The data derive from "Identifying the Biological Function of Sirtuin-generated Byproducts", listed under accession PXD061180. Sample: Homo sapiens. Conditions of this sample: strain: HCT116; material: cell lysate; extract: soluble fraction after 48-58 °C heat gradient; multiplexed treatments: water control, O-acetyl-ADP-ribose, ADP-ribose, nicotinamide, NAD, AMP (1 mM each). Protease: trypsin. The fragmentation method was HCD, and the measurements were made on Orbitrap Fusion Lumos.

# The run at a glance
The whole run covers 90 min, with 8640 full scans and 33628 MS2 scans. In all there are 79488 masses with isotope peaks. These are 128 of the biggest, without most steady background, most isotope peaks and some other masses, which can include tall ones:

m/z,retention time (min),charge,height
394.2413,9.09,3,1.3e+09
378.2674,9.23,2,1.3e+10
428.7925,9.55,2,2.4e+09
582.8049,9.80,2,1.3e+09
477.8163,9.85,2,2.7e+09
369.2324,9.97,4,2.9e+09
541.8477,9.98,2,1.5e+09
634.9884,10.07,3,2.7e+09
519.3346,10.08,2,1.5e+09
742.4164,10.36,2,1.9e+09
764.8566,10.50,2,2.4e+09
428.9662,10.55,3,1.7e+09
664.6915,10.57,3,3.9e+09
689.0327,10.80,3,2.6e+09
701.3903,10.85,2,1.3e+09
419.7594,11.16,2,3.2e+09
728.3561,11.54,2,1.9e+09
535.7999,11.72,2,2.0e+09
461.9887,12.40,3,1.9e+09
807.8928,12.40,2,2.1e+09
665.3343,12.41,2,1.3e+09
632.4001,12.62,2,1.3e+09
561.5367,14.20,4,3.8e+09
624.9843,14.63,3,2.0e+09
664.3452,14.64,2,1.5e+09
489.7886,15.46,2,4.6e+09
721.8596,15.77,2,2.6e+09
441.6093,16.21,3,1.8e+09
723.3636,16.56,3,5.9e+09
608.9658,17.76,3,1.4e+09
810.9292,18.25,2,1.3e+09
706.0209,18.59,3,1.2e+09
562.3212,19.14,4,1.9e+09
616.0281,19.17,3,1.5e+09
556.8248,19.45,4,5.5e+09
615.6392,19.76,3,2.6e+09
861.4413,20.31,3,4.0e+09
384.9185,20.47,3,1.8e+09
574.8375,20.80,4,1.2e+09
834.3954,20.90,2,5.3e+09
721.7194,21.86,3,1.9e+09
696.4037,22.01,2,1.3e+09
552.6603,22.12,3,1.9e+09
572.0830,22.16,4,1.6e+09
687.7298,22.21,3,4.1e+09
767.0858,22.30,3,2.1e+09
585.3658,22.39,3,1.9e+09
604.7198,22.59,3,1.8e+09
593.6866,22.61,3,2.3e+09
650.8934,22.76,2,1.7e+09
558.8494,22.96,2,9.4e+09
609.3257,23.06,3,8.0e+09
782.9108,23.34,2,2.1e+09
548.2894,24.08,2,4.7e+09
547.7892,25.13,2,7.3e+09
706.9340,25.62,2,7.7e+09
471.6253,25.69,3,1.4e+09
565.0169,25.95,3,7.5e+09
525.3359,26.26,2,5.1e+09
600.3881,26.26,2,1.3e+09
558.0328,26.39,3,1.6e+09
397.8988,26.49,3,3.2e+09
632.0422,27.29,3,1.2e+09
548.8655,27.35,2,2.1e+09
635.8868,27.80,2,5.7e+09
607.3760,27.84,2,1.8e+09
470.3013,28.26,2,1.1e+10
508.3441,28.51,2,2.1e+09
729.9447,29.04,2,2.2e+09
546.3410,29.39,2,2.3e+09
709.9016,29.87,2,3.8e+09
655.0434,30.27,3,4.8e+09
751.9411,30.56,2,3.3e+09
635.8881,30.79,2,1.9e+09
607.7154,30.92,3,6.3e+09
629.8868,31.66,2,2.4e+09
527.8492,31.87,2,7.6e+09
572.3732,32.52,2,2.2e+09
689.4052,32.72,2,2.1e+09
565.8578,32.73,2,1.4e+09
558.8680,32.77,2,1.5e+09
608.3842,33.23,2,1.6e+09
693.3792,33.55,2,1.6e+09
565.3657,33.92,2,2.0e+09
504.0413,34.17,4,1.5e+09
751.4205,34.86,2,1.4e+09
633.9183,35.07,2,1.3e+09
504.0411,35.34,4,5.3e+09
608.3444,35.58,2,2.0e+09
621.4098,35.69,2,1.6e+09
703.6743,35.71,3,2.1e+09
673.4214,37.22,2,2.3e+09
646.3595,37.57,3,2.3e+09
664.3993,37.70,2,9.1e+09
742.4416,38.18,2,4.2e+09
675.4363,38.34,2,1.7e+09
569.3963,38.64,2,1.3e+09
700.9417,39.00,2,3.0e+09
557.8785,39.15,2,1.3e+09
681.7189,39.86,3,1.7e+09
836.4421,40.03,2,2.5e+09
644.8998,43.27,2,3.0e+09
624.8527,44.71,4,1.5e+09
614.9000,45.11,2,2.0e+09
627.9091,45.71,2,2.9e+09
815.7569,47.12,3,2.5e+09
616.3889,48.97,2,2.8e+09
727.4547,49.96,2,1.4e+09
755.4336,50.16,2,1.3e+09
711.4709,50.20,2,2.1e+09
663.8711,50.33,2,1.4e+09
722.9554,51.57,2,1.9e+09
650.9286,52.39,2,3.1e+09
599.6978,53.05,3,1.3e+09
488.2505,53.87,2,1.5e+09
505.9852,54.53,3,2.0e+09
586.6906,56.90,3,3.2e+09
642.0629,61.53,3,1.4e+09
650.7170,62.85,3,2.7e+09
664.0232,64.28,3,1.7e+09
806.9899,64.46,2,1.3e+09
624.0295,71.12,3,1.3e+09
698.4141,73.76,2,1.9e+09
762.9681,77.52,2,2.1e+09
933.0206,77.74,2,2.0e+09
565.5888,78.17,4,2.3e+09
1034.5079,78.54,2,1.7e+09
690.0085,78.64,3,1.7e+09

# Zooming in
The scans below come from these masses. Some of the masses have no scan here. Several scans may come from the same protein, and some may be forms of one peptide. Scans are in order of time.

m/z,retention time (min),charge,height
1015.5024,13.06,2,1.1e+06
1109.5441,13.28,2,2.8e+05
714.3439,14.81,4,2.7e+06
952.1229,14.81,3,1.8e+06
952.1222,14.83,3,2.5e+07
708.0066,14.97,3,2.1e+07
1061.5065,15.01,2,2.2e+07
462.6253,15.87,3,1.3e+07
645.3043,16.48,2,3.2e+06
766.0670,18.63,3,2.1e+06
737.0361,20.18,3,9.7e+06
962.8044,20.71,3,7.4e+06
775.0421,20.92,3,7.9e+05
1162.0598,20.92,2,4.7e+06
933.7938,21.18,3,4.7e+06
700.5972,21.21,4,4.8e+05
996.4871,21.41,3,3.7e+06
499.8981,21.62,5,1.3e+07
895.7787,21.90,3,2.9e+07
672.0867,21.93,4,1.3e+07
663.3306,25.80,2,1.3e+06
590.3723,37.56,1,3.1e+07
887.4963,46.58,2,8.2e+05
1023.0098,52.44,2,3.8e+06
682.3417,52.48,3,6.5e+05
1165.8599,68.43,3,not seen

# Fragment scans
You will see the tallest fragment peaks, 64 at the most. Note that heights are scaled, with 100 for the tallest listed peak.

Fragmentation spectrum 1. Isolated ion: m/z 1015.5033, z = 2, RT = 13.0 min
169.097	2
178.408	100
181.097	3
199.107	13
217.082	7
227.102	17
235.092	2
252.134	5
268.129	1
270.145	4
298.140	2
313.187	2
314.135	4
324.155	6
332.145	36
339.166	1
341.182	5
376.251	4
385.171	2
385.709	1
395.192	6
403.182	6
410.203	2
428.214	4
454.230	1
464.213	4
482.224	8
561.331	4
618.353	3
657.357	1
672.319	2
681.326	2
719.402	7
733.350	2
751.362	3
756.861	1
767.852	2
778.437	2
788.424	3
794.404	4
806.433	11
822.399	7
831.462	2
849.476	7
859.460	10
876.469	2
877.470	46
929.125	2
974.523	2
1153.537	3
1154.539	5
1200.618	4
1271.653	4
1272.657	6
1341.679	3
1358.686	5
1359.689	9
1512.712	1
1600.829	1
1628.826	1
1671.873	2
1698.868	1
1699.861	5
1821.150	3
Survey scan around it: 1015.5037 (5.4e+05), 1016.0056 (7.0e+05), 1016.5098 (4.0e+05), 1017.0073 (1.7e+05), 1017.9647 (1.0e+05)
Leading candidate: [TMTpro]-AGQGTSAPPEASPTAAPES (confidence 99%)
Protein: UV excision repair protein RAD23 homolog A (RAD23A, P54725)
Peaks accounted for:
- 877.470: b7
- 332.145: y3
- 806.433: b6
- 859.460: b7-H2O
- 482.224: int PPEAS
- 849.476: a7
- 217.082: y2-H2O
- 719.402: b5
- 324.155: int PPE
- 403.182: y4
- 395.192: int APPE
- 1358.686: b12
- 341.182: int PTAA
- 252.134: int PTA-H2O
- 376.251: b1
- 1200.618: b10
- 314.135: y3-H2O
- 270.145: int PTA
- 1271.653: b11
- 561.331: b3
- 788.424: b6-H2O
- 618.353: b4
- 1153.537: y12
- 672.319: y7
- 778.437: a6
- 298.140: int PEA
- 385.171: y4-H2O
- 974.523: b8
- 235.092: y2
- 1698.868: b16

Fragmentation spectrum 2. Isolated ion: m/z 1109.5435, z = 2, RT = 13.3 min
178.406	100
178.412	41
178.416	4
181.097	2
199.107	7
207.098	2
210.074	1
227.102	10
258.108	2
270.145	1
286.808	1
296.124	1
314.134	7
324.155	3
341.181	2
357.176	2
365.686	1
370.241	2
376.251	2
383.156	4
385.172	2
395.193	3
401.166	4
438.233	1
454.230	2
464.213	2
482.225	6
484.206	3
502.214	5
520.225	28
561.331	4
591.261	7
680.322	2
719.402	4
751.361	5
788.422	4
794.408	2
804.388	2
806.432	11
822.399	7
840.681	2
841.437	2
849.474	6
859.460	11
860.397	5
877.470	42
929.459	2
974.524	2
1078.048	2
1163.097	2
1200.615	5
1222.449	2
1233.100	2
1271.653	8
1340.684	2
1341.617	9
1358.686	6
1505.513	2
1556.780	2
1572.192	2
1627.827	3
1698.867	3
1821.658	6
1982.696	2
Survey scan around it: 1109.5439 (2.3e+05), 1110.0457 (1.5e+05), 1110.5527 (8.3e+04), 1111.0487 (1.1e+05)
Relative to scan 1, the neutral mass is about 188.08 Da heavier. Shared peaks include that scan's b5, b6, b7, b8, b10, b11, b12 and b16. Moved by the same mass: scan 1's y3 to 520.225 (y5 here), y4 to 591.261 (y6 here), y7 to 860.397 (y9 here), y12 to 1341.617 (y14 here).
Leading candidate: [TMTpro]-AGQGTSAPPEASPTAAPESST (confidence 99%)
Protein: UV excision repair protein RAD23 homolog A (RAD23A, P54725)
Peaks accounted for:
- 877.470: b7
- 520.225: y5
- 806.432: b6
- 859.460: b7-H2O
- 1341.617: y14
- 1271.653: b11
- 314.134: int PES
- 591.261: y6
- 849.474: a7
- 1358.686: b12
- 482.225: int PPEAS
- 860.397: y9
- 502.214: y5-H2O
- 1200.615: b10
- 401.166: int PESS
- 788.422: b6-H2O
- 719.402: b5
- 561.331: b3
- 1698.867: b16
- 324.155: int PPE
- 395.193: int APPE
- 1627.827: b15
- 207.098: y2
- 1340.684: b12-H2O
- 974.524: b8
- 376.251: b1
- 385.172: int PEAS
- 341.181: int PTAA
- 1556.780: b14
- 357.176: int TSAP
- 270.145: int PTA
- 438.233: int PTAAP
- 296.124: int PES-H2O

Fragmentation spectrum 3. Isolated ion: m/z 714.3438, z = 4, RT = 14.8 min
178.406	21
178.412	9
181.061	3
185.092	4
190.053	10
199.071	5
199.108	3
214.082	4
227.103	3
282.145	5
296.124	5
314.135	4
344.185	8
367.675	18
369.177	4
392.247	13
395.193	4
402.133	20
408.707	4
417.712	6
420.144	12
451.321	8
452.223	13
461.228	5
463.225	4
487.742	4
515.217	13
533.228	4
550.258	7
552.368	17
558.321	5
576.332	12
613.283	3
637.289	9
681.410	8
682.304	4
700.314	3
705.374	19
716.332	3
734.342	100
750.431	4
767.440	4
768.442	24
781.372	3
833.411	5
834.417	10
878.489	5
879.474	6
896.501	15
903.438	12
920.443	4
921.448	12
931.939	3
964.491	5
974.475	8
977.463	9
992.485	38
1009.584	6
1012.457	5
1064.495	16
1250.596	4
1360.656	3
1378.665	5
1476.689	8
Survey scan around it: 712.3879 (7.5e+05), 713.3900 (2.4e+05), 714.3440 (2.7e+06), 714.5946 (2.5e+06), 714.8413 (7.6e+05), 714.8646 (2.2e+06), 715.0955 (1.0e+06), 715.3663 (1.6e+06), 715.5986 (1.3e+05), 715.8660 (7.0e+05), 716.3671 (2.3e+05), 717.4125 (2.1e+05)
Leading candidate: [TMTpro]-SPSEESAPTTSPESVSGSVPSSGSSGR (confidence 99%)
Protein: UV excision repair protein RAD23 homolog A (RAD23A, P54725)
Peaks accounted for:
- 734.342: y8
- 992.485: b7
- 705.374: b4
- 367.675: y8^2
- 1064.495: y12
- 392.247: b1
- 576.332: b3
- 921.448: b6
- 903.438: b6-H2O
- 834.417: b5
- 637.289: y7
- 977.463: y11
- 1476.689: y16
- 974.475: b7-H2O
- 550.258: y6
- 296.124: int PSE-H2O
- 558.321: b3-H2O
- 1378.665: b11
- 964.491: a7
- 833.411: y9
- 920.443: y10
- 185.092: int PS
- 533.228: y6-NH3
- 314.135: int PSE
- 1250.596: y14
- 463.225: y5
- 716.332: y8-H2O
- 227.103: int PE
- 931.939: y20^2
- 613.283: int PTTSPE
- 1360.656: b11-H2O
- 199.108: int PT

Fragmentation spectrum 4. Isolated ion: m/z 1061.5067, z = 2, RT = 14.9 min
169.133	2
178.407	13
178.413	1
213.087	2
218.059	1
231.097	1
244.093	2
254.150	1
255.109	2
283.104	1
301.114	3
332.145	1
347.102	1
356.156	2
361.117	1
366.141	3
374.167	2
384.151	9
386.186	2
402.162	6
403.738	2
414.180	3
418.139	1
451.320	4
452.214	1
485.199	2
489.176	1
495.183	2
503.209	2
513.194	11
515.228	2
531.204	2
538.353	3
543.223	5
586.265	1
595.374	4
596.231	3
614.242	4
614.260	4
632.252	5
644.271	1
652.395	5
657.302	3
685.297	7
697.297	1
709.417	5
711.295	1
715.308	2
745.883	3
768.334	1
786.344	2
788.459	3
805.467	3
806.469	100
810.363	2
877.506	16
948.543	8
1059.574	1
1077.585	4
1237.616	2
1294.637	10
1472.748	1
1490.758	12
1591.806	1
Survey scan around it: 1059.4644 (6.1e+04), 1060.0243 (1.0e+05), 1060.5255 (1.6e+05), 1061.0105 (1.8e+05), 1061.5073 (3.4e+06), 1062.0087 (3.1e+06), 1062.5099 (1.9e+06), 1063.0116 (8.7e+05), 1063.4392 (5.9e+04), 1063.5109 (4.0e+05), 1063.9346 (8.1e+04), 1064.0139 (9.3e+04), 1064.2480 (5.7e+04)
Leading candidate: [Acetyl]-SGGGTETPVGC[Carbamidomethyl]EAAPGGGSK[TMTpro] (confidence 99%)
Protein: Biogenesis of lysosome-related organelles complex 1 subunit 5 (BLOC1S5, Q8TDH9)
Peaks accounted for:
- 806.469: y6
- 877.506: y7
- 1490.758: y13
- 513.194: b6-H2O
- 1294.637: y11
- 384.151: b5-H2O
- 948.543: y8
- 402.162: b5
- 543.223: int PVGC[Carbamidomethyl]E
- 632.252: b7
- 652.395: y4
- 709.417: y5
- 451.320: y1
- 614.242: b7-H2O
- 1077.585: y9
- 614.260: int PVGC[Carbamidomethyl]EA
- 595.374: y3
- 301.114: b4
- 788.459: y6-H2O
- 414.180: int PVGC[Carbamidomethyl]
- 538.353: y2
- 745.883: y13^2
- 244.093: b3
- 503.209: a6
- 531.204: b6
- 1237.616: y10
- 810.363: b9-H2O
- 213.087: int TE-H2O
- 374.167: a5
- 356.156: int PGGGS
- 254.150: int PVG
- 418.139: int GC[Carbamidomethyl]EA
- 1591.806: y14
- 283.104: b4-H2O
- 711.295: b8-H2O
- 332.145: int TET
- 218.059: int GC[Carbamidomethyl]
- 231.097: int TE
- 347.102: int GC[Carbamidomethyl]E
- 1472.748: y13-H2O
- 361.117: int C[Carbamidomethyl]EA
- 1059.574: y9-H2O

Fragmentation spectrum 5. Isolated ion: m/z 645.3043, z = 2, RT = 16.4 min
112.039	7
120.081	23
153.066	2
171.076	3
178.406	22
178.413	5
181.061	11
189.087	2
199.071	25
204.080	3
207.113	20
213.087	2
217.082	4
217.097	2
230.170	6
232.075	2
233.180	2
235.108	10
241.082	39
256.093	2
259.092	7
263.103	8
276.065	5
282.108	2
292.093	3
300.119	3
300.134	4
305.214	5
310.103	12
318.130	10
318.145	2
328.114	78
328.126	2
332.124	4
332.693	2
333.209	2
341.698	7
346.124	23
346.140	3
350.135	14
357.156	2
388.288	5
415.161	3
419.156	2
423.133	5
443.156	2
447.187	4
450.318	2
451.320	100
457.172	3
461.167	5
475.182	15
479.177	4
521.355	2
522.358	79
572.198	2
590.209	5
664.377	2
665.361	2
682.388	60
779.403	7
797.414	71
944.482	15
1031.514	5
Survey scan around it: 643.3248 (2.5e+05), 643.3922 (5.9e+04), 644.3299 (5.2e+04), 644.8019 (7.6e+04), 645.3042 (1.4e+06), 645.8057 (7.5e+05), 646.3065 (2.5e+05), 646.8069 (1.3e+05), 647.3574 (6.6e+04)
Leading candidate: [Acetyl]-SESFDC[Carbamidomethyl]AK[TMTpro] (confidence 99%)
Protein: Four and a half LIM domains protein 3 (FHL3, Q13643)
Peaks accounted for:
- 451.320: y1
- 522.358: y2
- 328.114: b3-H2O
- 797.414: y4
- 682.388: y3
- 241.082: b2-H2O
- 199.071: int ES-H2O
- 120.081: F immonium
- 346.124: b3
- 207.113: int SF-CO
- 475.182: b4-H2O
- 944.482: y5
- 350.135: int SFD
- 318.130: a3
- 235.108: int SF
- 263.103: int FD
- 259.092: b2
- 779.403: y4-H2O
- 305.214: intact tag
- 276.065: int DC[Carbamidomethyl]
- 590.209: b5-H2O
- 423.133: int FDC[Carbamidomethyl]
- 1031.514: y6
- 217.082: int ES
- 479.177: int ESFD
- 332.124: int SFD-H2O
- 204.080: int C[Carbamidomethyl]A-CO
- 189.087: int ES-CO
- 217.097: int SF-H2O
- 232.075: int C[Carbamidomethyl]A
- 664.377: y3-H2O
- 665.361: y3-NH3

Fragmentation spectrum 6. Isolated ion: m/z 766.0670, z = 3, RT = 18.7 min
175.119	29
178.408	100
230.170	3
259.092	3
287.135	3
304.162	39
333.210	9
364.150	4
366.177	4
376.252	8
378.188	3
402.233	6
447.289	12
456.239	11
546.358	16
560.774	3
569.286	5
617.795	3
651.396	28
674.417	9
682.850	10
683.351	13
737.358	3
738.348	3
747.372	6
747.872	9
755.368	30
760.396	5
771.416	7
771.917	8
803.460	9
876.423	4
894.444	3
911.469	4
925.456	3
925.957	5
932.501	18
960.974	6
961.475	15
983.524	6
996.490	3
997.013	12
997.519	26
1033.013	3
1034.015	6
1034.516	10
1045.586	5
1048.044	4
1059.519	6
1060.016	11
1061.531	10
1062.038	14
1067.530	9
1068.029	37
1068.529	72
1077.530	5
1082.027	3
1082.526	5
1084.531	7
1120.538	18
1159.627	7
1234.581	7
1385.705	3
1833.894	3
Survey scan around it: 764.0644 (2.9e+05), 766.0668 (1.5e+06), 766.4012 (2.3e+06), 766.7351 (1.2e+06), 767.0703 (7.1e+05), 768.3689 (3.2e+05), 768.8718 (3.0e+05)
Leading candidate: [TMTpro]-AAVQEELNPERPPGAEER (confidence 99%)
Protein: Protein HEXIM1 (HEXIM1, O94992)
Peaks accounted for:
- 304.162: y2
- 755.368: y7
- 175.119: y1
- 997.519: b16^2 13C
- 932.501: b6
- 1120.538: y10-NH3
- 546.358: b3
- 1062.038: b17^2 13C
- 683.351: y12^2 13C
- 997.013: b16^2
- 447.289: b2
- 456.239: y8^2
- 682.850: y12^2
- 1061.531: b17^2
- 674.417: b4
- 747.872: y13^2 13C
- 803.460: b5
- 771.917: b11^2 13C
- 376.252: b1
- 1159.627: b8
- 1234.581: y11-NH3
- 771.416: b11^2
- 747.372: y13^2
- 960.974: y17^2
- 569.286: y10^2
- 925.957: y16^2 13C
- 1045.586: b7
- 760.396: prec-NH3^3
- 911.469: y8
- 560.774: y10-NH3^2
- 738.348: y7-NH3
- 287.135: y2-NH3
- 737.358: y7-H2O
- 378.188: y7^2
- 894.444: y8-NH3
- 617.795: y11-NH3^2
- 259.092: int EE
- 925.456: y16^2

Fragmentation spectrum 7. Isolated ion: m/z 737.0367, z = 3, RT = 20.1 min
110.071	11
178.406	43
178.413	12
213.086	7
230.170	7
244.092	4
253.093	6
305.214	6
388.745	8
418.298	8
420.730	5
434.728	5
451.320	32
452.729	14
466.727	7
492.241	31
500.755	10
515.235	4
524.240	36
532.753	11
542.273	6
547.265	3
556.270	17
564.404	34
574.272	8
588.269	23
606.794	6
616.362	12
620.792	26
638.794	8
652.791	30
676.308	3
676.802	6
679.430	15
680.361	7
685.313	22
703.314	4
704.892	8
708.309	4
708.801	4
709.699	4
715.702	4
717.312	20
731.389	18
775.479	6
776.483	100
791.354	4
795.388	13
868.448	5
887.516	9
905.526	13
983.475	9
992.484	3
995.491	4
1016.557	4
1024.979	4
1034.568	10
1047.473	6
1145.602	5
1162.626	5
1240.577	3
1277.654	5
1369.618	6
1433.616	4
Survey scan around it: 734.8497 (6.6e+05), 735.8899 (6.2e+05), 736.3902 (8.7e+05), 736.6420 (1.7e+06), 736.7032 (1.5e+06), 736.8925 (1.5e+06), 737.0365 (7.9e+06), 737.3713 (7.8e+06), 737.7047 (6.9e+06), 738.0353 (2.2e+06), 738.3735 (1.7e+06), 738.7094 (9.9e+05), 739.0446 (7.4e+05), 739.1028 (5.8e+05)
Leading candidate: [TMTpro]-LM[Oxidation]DDHDQEEPDLK[TMTpro] (confidence 99%)
Protein: Protein HEXIM1 (HEXIM1, O94992)
Peaks accounted for:
- 776.483: y4
- 524.240: b6^2
- 564.404: y2
- 451.320: y1
- 652.791: b8^2
- 588.269: b7^2
- 717.312: b9^2
- 731.389: b4-CH4SO
- 679.430: y3
- 795.388: b4
- 905.526: y5
- 616.362: b3-CH4SO
- 110.071: H immonium
- 1034.568: y6
- 983.475: b6-CH4SO
- 887.516: y5-H2O
- 388.745: y4^2
- 418.298: b1
- 680.361: b3
- 466.727: b5^2
- 213.086: int PD
- 1047.473: b6
- 305.214: intact tag
- 253.093: int DH
- 1369.618: b9-CH4SO
- 868.448: b5-CH4SO
- 1145.602: y7-NH3
- 1277.654: y8
- 1162.626: y7
- 715.702: prec-CH4SO^3
- 1016.557: y6-H2O
- 708.309: b9-H2O^2
- 515.235: b6-H2O^2
- 708.801: b9-NH3^2
- 1433.616: b9
- 244.092: int DQ
- 1240.577: b8-CH4SO

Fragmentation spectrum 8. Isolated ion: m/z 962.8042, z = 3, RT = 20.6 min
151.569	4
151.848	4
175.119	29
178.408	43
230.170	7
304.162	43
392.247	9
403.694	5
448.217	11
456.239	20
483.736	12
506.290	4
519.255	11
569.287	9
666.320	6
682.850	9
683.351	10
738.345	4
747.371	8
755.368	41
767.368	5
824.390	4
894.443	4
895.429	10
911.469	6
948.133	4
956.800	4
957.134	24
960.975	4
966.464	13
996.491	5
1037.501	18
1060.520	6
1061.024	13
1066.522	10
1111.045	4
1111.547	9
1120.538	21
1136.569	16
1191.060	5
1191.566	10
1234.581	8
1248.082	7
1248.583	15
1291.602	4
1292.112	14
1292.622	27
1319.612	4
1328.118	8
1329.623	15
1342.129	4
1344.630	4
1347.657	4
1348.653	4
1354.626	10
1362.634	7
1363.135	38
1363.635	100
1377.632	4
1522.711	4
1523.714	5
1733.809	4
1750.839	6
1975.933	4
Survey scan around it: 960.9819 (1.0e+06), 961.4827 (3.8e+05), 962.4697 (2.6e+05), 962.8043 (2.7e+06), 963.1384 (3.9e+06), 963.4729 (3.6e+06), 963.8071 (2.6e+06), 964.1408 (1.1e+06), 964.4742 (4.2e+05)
Compared with scan 6, the neutral mass is about 590.21 Da heavier. Shared peaks include scan 6's y2, y7, y8, y8^2, y10^2, y12^2, y13^2 and y17^2. Moved by the same mass, divided by the ion's charge: scan 6's b1 to 966.464 (b7 here), b2 to 1037.501 (b8 here), b3 to 1136.569 (b9 here), b6 to 1522.711 (b12 here), b11^2 to 1066.522 (b17^2 here).
Leading candidate: [TMTpro]-SNC[Carbamidomethyl]TGAAAVQEELNPERPPGAEER (confidence 99%)
Protein: Protein HEXIM1 (HEXIM1, O94992)
Peaks accounted for:
- 304.162: y2
- 755.368: y7
- 175.119: y1
- 957.134: prec-NH3^3
- 1120.538: y10-NH3
- 456.239: y8^2
- 1037.501: b8
- 1136.569: b9
- 1248.583: y23^2 13C
- 966.464: b7
- 1061.024: y20^2 13C
- 683.351: y12^2 13C
- 1191.566: y22^2 13C
- 1066.522: b17^2
- 895.429: b6
- 682.850: y12^2
- 569.287: y10^2
- 1111.547: y21^2 13C
- 392.247: b1
- 747.371: y13^2
- 1234.581: y11-NH3
- 1248.082: y23^2
- 911.469: y8
- 1060.520: y20^2
- 1750.839: y15
- 666.320: b3
- 1523.714: b12 13C
- 1191.060: y22^2
- 996.491: y18^2
- 767.368: b4
- 738.345: y7-NH3
- 1111.045: y21^2
- 1733.809: y15-NH3
- 506.290: b2
- 956.800: prec-H2O^3
- 1348.653: y12-NH3 13C
- 1522.711: b12
- 824.390: b5
- 960.975: y17^2
- 1975.933: b16
- 894.443: y8-NH3
- 1347.657: y12-NH3

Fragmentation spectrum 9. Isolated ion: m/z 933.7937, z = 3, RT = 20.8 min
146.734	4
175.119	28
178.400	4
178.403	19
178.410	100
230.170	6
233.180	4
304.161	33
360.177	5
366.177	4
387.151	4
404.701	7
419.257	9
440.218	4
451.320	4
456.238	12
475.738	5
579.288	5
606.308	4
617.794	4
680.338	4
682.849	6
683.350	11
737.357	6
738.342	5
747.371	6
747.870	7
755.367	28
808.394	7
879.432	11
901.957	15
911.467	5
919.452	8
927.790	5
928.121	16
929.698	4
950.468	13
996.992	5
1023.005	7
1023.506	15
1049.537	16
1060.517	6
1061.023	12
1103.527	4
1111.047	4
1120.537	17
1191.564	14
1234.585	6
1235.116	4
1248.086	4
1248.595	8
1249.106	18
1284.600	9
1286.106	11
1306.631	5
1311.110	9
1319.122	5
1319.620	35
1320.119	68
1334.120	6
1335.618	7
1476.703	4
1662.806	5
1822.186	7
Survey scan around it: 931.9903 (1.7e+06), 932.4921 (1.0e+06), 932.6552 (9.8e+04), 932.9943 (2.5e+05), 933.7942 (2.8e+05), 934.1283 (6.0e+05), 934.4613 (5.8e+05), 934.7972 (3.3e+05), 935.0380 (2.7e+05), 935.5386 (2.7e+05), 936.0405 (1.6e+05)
Against scan 8, this peptide measures about 87.03 Da lighter. Recurring here: scan 8's y2, y7, y8, y8^2, y12^2, y13^2, y20^2 and y21^2. Shifted by that mass: that scan's b2 to 419.257 (b1 here), b3 to 579.288 (b2 here), b4 to 680.338 (b3 here), b5 to 737.357 (b4 here), b6 to 808.394 (b5 here).
Leading candidate: [TMTpro]-NC[Carbamidomethyl]TGAAAVQEELNPERPPGAEER (confidence 99%)
Protein: Protein HEXIM1 (HEXIM1, O94992)
Peaks accounted for:
- 304.161: y2
- 175.119: y1
- 755.367: y7
- 1120.537: y10-NH3
- 1049.537: b8
- 928.121: prec-NH3^3
- 1023.506: y19-NH3^2
- 950.468: b7
- 456.238: y8^2
- 1061.023: y20^2 13C
- 879.432: b6
- 419.257: b1
- 808.394: b5
- 1023.005: b16^2
- 747.870: y13^2 13C
- 747.371: y13^2
- 1234.585: y11-NH3
- 1060.517: y20^2
- 737.357: b4
- 682.849: y12^2
- 927.790: prec-H2O^3
- 579.288: b2
- 1662.806: b13
- 1306.631: b10
- 911.467: y8
- 738.342: y7-NH3
- 680.338: b3
- 1111.047: y21^2
- 387.151: int QEE
- 1476.703: y13-NH3
- 617.794: y11-NH3^2

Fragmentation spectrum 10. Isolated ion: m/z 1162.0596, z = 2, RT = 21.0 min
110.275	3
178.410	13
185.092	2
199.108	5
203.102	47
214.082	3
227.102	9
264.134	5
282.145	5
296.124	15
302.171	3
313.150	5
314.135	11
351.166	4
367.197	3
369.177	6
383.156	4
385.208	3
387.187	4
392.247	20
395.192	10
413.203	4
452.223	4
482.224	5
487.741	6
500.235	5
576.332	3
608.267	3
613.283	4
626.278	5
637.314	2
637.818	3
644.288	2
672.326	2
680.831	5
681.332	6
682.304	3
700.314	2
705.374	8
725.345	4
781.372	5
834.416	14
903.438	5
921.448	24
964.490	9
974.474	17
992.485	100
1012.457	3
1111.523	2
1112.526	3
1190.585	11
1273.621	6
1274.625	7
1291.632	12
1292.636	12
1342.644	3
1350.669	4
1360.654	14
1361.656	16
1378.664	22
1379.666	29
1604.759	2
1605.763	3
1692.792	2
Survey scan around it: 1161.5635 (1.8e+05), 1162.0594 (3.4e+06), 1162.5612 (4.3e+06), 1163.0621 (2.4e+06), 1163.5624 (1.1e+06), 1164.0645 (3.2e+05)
Compared with scan 3, this peptide measures about 531.24 Da lighter. Shared peaks include that scan's b1, b3, b4, b5, b6, b7 and b11. Shifted by that mass: that scan's y8 to 203.102 (y2 here), y9 to 302.171 (y3 here).
Leading candidate: [TMTpro]-SPSEESAPTTSPESVSGSVPS (confidence 99%)
Protein: UV excision repair protein RAD23 homolog A (RAD23A, P54725)
Peaks accounted for:
- 992.485: b7
- 203.102: y2
- 1379.666: b11 13C
- 921.448: b6
- 1378.664: b11
- 392.247: b1
- 974.474: b7-H2O
- 1361.656: b11-H2O 13C
- 296.124: int PSE-H2O
- 834.416: b5
- 1360.654: b11-H2O
- 1292.636: b10 13C
- 1291.632: b10
- 314.135: int PSE
- 1190.585: b9
- 227.102: int PE
- 964.490: a7
- 705.374: b4
- 1274.625: b10-H2O 13C
- 1273.621: b10-H2O
- 903.438: b6-H2O
- 199.108: int PT
- 500.235: int PESVS
- 613.283: int PTTSPE
- 387.187: int PTTS
- 1350.669: a11
- 413.203: int PESV
- 576.332: b3
- 302.171: y3
- 1605.763: b13 13C
- 185.092: y2-H2O
- 1604.759: b13

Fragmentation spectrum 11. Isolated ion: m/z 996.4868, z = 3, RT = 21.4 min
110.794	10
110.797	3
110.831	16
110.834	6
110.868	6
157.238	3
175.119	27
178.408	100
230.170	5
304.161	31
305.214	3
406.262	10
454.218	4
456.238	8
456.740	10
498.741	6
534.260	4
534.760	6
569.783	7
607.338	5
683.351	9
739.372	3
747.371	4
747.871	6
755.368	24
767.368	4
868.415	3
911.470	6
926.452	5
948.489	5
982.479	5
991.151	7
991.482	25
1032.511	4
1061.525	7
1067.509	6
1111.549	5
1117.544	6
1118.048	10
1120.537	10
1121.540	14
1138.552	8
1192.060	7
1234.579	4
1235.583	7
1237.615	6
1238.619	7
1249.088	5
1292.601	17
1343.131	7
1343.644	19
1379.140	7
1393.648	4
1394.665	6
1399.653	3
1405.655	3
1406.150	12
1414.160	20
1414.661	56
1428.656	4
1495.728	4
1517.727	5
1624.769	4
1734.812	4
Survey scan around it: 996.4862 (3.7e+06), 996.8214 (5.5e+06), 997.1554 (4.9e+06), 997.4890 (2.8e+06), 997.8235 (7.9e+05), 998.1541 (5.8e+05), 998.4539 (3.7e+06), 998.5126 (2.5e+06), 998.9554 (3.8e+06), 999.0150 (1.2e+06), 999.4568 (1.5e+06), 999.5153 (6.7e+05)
Relative to scan 8, the neutral mass is about 101.05 Da heavier. The peaks in common include that scan's y1, y2, y7, y8, y8^2 and y13^2. Moved by the same mass: scan 8's b2 to 607.338 (b3 here), b3 to 767.368 (b4 here), b4 to 868.415 (b5 here), b7 to 1067.509 (b8 here), b8 to 1138.552 (b9 here).
Leading candidate: [TMTpro]-TSNC[Carbamidomethyl]TGAAAVQEELNPERPPGAEER (confidence 99%)
Protein: Protein HEXIM1 (HEXIM1, O94992)
Peaks accounted for:
- 304.161: y2
- 175.119: y1
- 755.368: y7
- 1121.540: b9-H2O 13C
- 1120.537: b9-H2O
- 406.262: b1
- 456.238: y8^2
- 1138.552: b9
- 1238.619: b10 13C
- 1067.509: b8
- 1237.615: b10
- 911.470: y8
- 747.871: y13^2 13C
- 607.338: b3
- 767.368: b4
- 1234.579: y11-NH3
- 747.371: y13^2
- 305.214: intact tag
- 868.415: b5
- 739.372: a4

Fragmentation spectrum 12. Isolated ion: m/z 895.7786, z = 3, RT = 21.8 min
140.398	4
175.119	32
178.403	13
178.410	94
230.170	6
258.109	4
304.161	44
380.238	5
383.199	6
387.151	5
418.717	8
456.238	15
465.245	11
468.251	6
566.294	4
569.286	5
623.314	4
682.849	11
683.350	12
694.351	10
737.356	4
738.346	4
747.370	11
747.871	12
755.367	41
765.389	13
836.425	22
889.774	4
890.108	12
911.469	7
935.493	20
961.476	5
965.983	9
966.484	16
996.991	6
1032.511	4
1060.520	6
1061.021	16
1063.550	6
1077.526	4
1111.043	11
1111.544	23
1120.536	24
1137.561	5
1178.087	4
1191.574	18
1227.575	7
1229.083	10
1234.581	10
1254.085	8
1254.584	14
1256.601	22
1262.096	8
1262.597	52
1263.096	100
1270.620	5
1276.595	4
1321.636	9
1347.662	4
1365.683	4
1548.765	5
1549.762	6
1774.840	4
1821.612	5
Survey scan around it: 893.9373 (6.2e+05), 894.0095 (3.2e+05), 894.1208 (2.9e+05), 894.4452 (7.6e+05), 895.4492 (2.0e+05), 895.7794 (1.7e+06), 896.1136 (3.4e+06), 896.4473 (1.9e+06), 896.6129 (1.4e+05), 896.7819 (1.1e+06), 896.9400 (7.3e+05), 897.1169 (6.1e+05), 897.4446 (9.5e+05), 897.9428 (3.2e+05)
Compared with scan 9, this peptide measures about 114.05 Da lighter. The peaks in common include that scan's y2, y7, y8, y8^2, y12^2, y13^2, y20^2 and y21^2. Shifted by that mass: that scan's b2 to 465.245 (b1 here), b3 to 566.294 (b2 here), b4 to 623.314 (b3 here), b5 to 694.351 (b4 here), b6 to 765.389 (b5 here).
Leading candidate: [TMTpro]-C[Carbamidomethyl]TGAAAVQEELNPERPPGAEER (confidence 99%)
Protein: Protein HEXIM1 (HEXIM1, O94992)
Peaks accounted for:
- 304.161: y2
- 755.367: y7
- 175.119: y1
- 1120.536: y10-NH3
- 1111.544: y21^2 13C
- 836.425: b6
- 935.493: b7
- 966.484: b15^2 13C
- 456.238: y8^2
- 765.389: b5
- 683.350: y12^2 13C
- 890.108: prec-NH3^3
- 747.871: y13^2 13C
- 682.849: y12^2
- 1111.043: y21^2
- 747.370: y13^2
- 465.245: b1
- 1234.581: y11-NH3
- 694.351: b4
- 965.983: b15^2
- 1321.636: b10
- 911.469: y8
- 1060.520: y20^2
- 1063.550: b8
- 1549.762: b12 13C
- 387.151: int QEE
- 1137.561: y10
- 1548.765: b12
- 569.286: y10^2
- 1347.662: y12-NH3
- 737.356: y7-H2O
- 566.294: b2
- 258.109: int QE
- 738.346: y7-NH3
- 889.774: prec-H2O^3
- 623.314: b3

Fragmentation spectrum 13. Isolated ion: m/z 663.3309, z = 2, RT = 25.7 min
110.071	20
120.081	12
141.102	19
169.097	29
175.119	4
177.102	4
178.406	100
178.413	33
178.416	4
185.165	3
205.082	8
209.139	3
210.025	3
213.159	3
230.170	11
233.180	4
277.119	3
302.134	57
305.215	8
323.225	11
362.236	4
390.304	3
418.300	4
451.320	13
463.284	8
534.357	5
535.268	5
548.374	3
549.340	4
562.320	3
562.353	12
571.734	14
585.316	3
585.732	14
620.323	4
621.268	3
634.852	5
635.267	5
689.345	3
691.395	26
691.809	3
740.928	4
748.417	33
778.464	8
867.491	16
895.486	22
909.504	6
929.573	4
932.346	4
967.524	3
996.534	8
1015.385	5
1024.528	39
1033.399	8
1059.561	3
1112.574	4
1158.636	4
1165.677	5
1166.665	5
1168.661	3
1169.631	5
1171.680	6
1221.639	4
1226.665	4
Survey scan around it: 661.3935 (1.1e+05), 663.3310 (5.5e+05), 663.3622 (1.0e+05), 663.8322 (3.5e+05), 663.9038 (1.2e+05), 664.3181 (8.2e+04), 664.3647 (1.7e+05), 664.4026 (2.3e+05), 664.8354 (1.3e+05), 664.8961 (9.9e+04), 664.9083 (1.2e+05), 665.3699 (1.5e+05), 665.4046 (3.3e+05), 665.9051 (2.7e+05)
Leading candidate: [TMTpro]-GTVEGFEPAD (confidence 99%)
Protein: Signal recognition particle 14 kDa protein (SRP14, P37108)
Peaks accounted for:
- 302.134: y3
- 1024.528: b7
- 748.417: b5
- 691.395: b4
- 895.486: b6
- 867.491: a6
- 120.081: F immonium
- 562.353: b3
- 205.082: y2
- 463.284: b2
- 996.534: a7
- 305.215: intact tag
- 534.357: a3
- 635.267: y6
- 362.236: b1

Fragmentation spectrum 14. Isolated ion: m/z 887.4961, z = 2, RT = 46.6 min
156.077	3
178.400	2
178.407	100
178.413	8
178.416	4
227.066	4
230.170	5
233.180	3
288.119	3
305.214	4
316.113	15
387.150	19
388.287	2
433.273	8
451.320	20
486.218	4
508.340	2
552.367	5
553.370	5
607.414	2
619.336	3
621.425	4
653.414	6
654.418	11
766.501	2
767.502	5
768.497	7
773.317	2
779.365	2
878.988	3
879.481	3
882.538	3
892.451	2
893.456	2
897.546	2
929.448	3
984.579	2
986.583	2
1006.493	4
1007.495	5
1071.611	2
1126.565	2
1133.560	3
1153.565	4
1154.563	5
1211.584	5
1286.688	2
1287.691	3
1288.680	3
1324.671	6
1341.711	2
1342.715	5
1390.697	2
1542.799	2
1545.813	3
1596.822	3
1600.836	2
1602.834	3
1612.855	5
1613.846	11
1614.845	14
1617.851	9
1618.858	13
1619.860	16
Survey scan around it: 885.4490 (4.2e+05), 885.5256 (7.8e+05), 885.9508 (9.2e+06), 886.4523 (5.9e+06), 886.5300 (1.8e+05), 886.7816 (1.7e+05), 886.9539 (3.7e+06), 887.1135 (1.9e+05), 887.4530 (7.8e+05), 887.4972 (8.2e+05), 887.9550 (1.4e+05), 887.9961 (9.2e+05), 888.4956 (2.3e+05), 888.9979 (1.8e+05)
Leading candidate: [TMTpro]-QGEC[Carbamidomethyl]LNFGIK[TMTpro] (confidence 99%)
Protein: Zinc finger CCCH domain-containing protein 11A (ZC3H11A, O75152)
Peaks accounted for:
- 451.320: y1
- 433.273: b1
- 768.497: y4
- 1007.495: b6 13C
- 1154.563: b7 13C
- 1153.565: b7
- 621.425: y3
- 1006.493: b6
- 305.214: intact tag
- 619.336: b3
- 882.538: y5
- 878.988: prec-NH3^2
- 1341.711: y9
- 779.365: b4
- 892.451: b5

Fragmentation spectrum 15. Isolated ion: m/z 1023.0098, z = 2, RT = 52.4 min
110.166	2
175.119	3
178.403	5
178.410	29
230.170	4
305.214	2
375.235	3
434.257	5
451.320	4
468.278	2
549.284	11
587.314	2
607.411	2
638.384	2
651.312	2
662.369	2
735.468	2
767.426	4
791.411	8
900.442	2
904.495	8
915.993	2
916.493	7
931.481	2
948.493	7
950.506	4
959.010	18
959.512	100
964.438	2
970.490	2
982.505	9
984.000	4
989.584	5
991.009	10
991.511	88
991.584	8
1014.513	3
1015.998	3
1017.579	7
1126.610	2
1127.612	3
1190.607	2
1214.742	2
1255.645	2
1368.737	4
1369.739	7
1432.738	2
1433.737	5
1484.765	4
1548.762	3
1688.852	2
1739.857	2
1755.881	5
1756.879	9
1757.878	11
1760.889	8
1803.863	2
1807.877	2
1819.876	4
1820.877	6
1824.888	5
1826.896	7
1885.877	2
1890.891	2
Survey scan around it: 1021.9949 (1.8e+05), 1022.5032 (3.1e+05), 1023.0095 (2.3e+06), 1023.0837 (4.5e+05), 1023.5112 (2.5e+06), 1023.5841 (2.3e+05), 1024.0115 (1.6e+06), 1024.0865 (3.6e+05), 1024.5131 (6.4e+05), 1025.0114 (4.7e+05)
Leading candidate: [TMTpro]-EDLELIM[Oxidation]TEM[Oxidation]EISR (confidence 90%)
Protein: Huntingtin-interacting protein K (HYPK, Q9NX55)
Peaks accounted for:
- 549.284: b2
- 991.009: prec-CH4SO^2
- 791.411: b4
- 904.495: b5
- 1017.579: b6
- 434.257: b1
- 989.584: a6
- 175.119: y1
- 375.235: y3
- 587.314: y5-CH4SO
- 662.369: b3
- 305.214: intact tag
- 1190.607: y10-CH4SO
- 1432.738: y12-CH4SO
- 964.438: y8-CH4SO
- 651.312: y5

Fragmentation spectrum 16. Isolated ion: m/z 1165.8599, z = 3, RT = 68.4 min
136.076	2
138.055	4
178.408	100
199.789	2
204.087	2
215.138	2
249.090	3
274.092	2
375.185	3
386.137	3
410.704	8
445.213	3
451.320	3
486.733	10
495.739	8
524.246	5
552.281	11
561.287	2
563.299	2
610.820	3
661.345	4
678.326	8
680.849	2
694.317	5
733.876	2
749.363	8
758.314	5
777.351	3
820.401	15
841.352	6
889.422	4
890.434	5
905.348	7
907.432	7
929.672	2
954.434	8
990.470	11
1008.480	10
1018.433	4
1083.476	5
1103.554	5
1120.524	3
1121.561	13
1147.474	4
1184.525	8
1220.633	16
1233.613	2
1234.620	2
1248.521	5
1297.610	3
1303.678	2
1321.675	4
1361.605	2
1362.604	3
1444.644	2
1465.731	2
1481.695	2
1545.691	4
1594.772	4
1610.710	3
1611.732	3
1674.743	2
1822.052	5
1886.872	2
Leading candidate: [TMTpro]-EEDAASTLVTGSEYETM[Oxidation]LTEIMSM[Dioxidation]GYER (confidence 55%); or [TMTpro]-EEDAASTLVTGSEYETM[Oxidation]LTEIM[Dioxidation]SMGYER (confidence 35%)
The peaks do not settle the modification site.
Protein: UV excision repair protein RAD23 homolog A (RAD23A, P54725)
Peaks accounted for (first sequence):
- 1220.633: b9
- 820.401: b5
- 1121.561: b8
- 990.470: b7-H2O
- 1008.480: b7
- 678.326: b3
- 749.363: b4
- 905.348: y7
- 907.432: b6
- 524.246: y4
- 1103.554: b8-H2O
- 1248.521: y10
- 1545.691: y13-CH4SO
- 1018.433: y8
- 1321.675: b10
- 1147.474: y9
- 889.422: b6-H2O
- 1594.772: b13
- 1362.604: y11 13C
- 136.076: Y immonium
- 1886.872: b15
- 1361.605: y11
- 1303.678: b10-H2O
- 1465.731: b12
- 1674.743: y14-CH4SO
- 1444.644: y12-CH4SO
- 563.299: b2

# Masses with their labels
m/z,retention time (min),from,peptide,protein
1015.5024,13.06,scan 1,[TMTpro]-AGQGTSAPPEASPTAAPES,RAD23A
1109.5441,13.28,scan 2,[TMTpro]-AGQGTSAPPEASPTAAPESST,RAD23A
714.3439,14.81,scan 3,[TMTpro]-SPSEESAPTTSPESVSGSVPSSGSSGR,RAD23A
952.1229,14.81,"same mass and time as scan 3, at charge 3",[TMTpro]-SPSEESAPTTSPESVSGSVPSSGSSGR,RAD23A
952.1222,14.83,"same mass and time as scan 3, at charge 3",[TMTpro]-SPSEESAPTTSPESVSGSVPSSGSSGR,RAD23A
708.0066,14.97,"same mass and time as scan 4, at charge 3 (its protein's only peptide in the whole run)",[Acetyl]-SGGGTETPVGC[Carbamidomethyl]EAAPGGGSK[TMTpro],BLOC1S5 (rests on one peptide)
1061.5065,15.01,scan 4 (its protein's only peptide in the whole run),[Acetyl]-SGGGTETPVGC[Carbamidomethyl]EAAPGGGSK[TMTpro],BLOC1S5 (rests on one peptide)
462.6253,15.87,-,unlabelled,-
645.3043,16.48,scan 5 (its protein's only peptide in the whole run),[Acetyl]-SESFDC[Carbamidomethyl]AK[TMTpro],FHL3 (rests on one peptide)
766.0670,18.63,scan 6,[TMTpro]-AAVQEELNPERPPGAEER,HEXIM1
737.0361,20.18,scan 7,[TMTpro]-LM[Oxidation]DDHDQEEPDLK[TMTpro],HEXIM1
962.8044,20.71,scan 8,[TMTpro]-SNC[Carbamidomethyl]TGAAAVQEELNPERPPGAEER,HEXIM1
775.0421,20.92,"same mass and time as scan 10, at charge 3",[TMTpro]-SPSEESAPTTSPESVSGSVPS,RAD23A
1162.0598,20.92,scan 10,[TMTpro]-SPSEESAPTTSPESVSGSVPS,RAD23A
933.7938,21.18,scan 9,[TMTpro]-NC[Carbamidomethyl]TGAAAVQEELNPERPPGAEER,HEXIM1
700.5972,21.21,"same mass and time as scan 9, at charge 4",[TMTpro]-NC[Carbamidomethyl]TGAAAVQEELNPERPPGAEER,HEXIM1
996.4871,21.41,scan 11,[TMTpro]-TSNC[Carbamidomethyl]TGAAAVQEELNPERPPGAEER,HEXIM1
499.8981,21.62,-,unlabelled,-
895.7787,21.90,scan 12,[TMTpro]-C[Carbamidomethyl]TGAAAVQEELNPERPPGAEER,HEXIM1
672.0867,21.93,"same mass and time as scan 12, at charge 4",[TMTpro]-C[Carbamidomethyl]TGAAAVQEELNPERPPGAEER,HEXIM1
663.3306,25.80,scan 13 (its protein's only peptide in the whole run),[TMTpro]-GTVEGFEPAD,SRP14 (rests on one peptide)
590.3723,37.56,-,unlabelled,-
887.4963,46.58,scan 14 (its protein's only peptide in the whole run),[TMTpro]-QGEC[Carbamidomethyl]LNFGIK[TMTpro],ZC3H11A (rests on one peptide)
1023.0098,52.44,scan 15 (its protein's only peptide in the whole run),[TMTpro]-EDLELIM[Oxidation]TEM[Oxidation]EISR,HYPK (rests on one peptide)
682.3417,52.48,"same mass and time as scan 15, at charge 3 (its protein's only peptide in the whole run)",[TMTpro]-EDLELIM[Oxidation]TEM[Oxidation]EISR,HYPK (rests on one peptide)
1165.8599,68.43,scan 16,[TMTpro]-EEDAASTLVTGSEYETM[Oxidation]LTEIMSM[Dioxidation]GYER (site uncertain),RAD23A

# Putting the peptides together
- Scans 1, 2, 3, 10 and 16: 5 peptides of UV excision repair protein RAD23 homolog A (RAD23A, P54725). These scans cover residues 81-101 and 123-177 of its 363 residues.
- Scans 6, 7, 8, 9, 11 and 12: 6 peptides of Protein HEXIM1 (HEXIM1, O94992). These scans cover residues 15-39 and 209-221 of its 359 residues.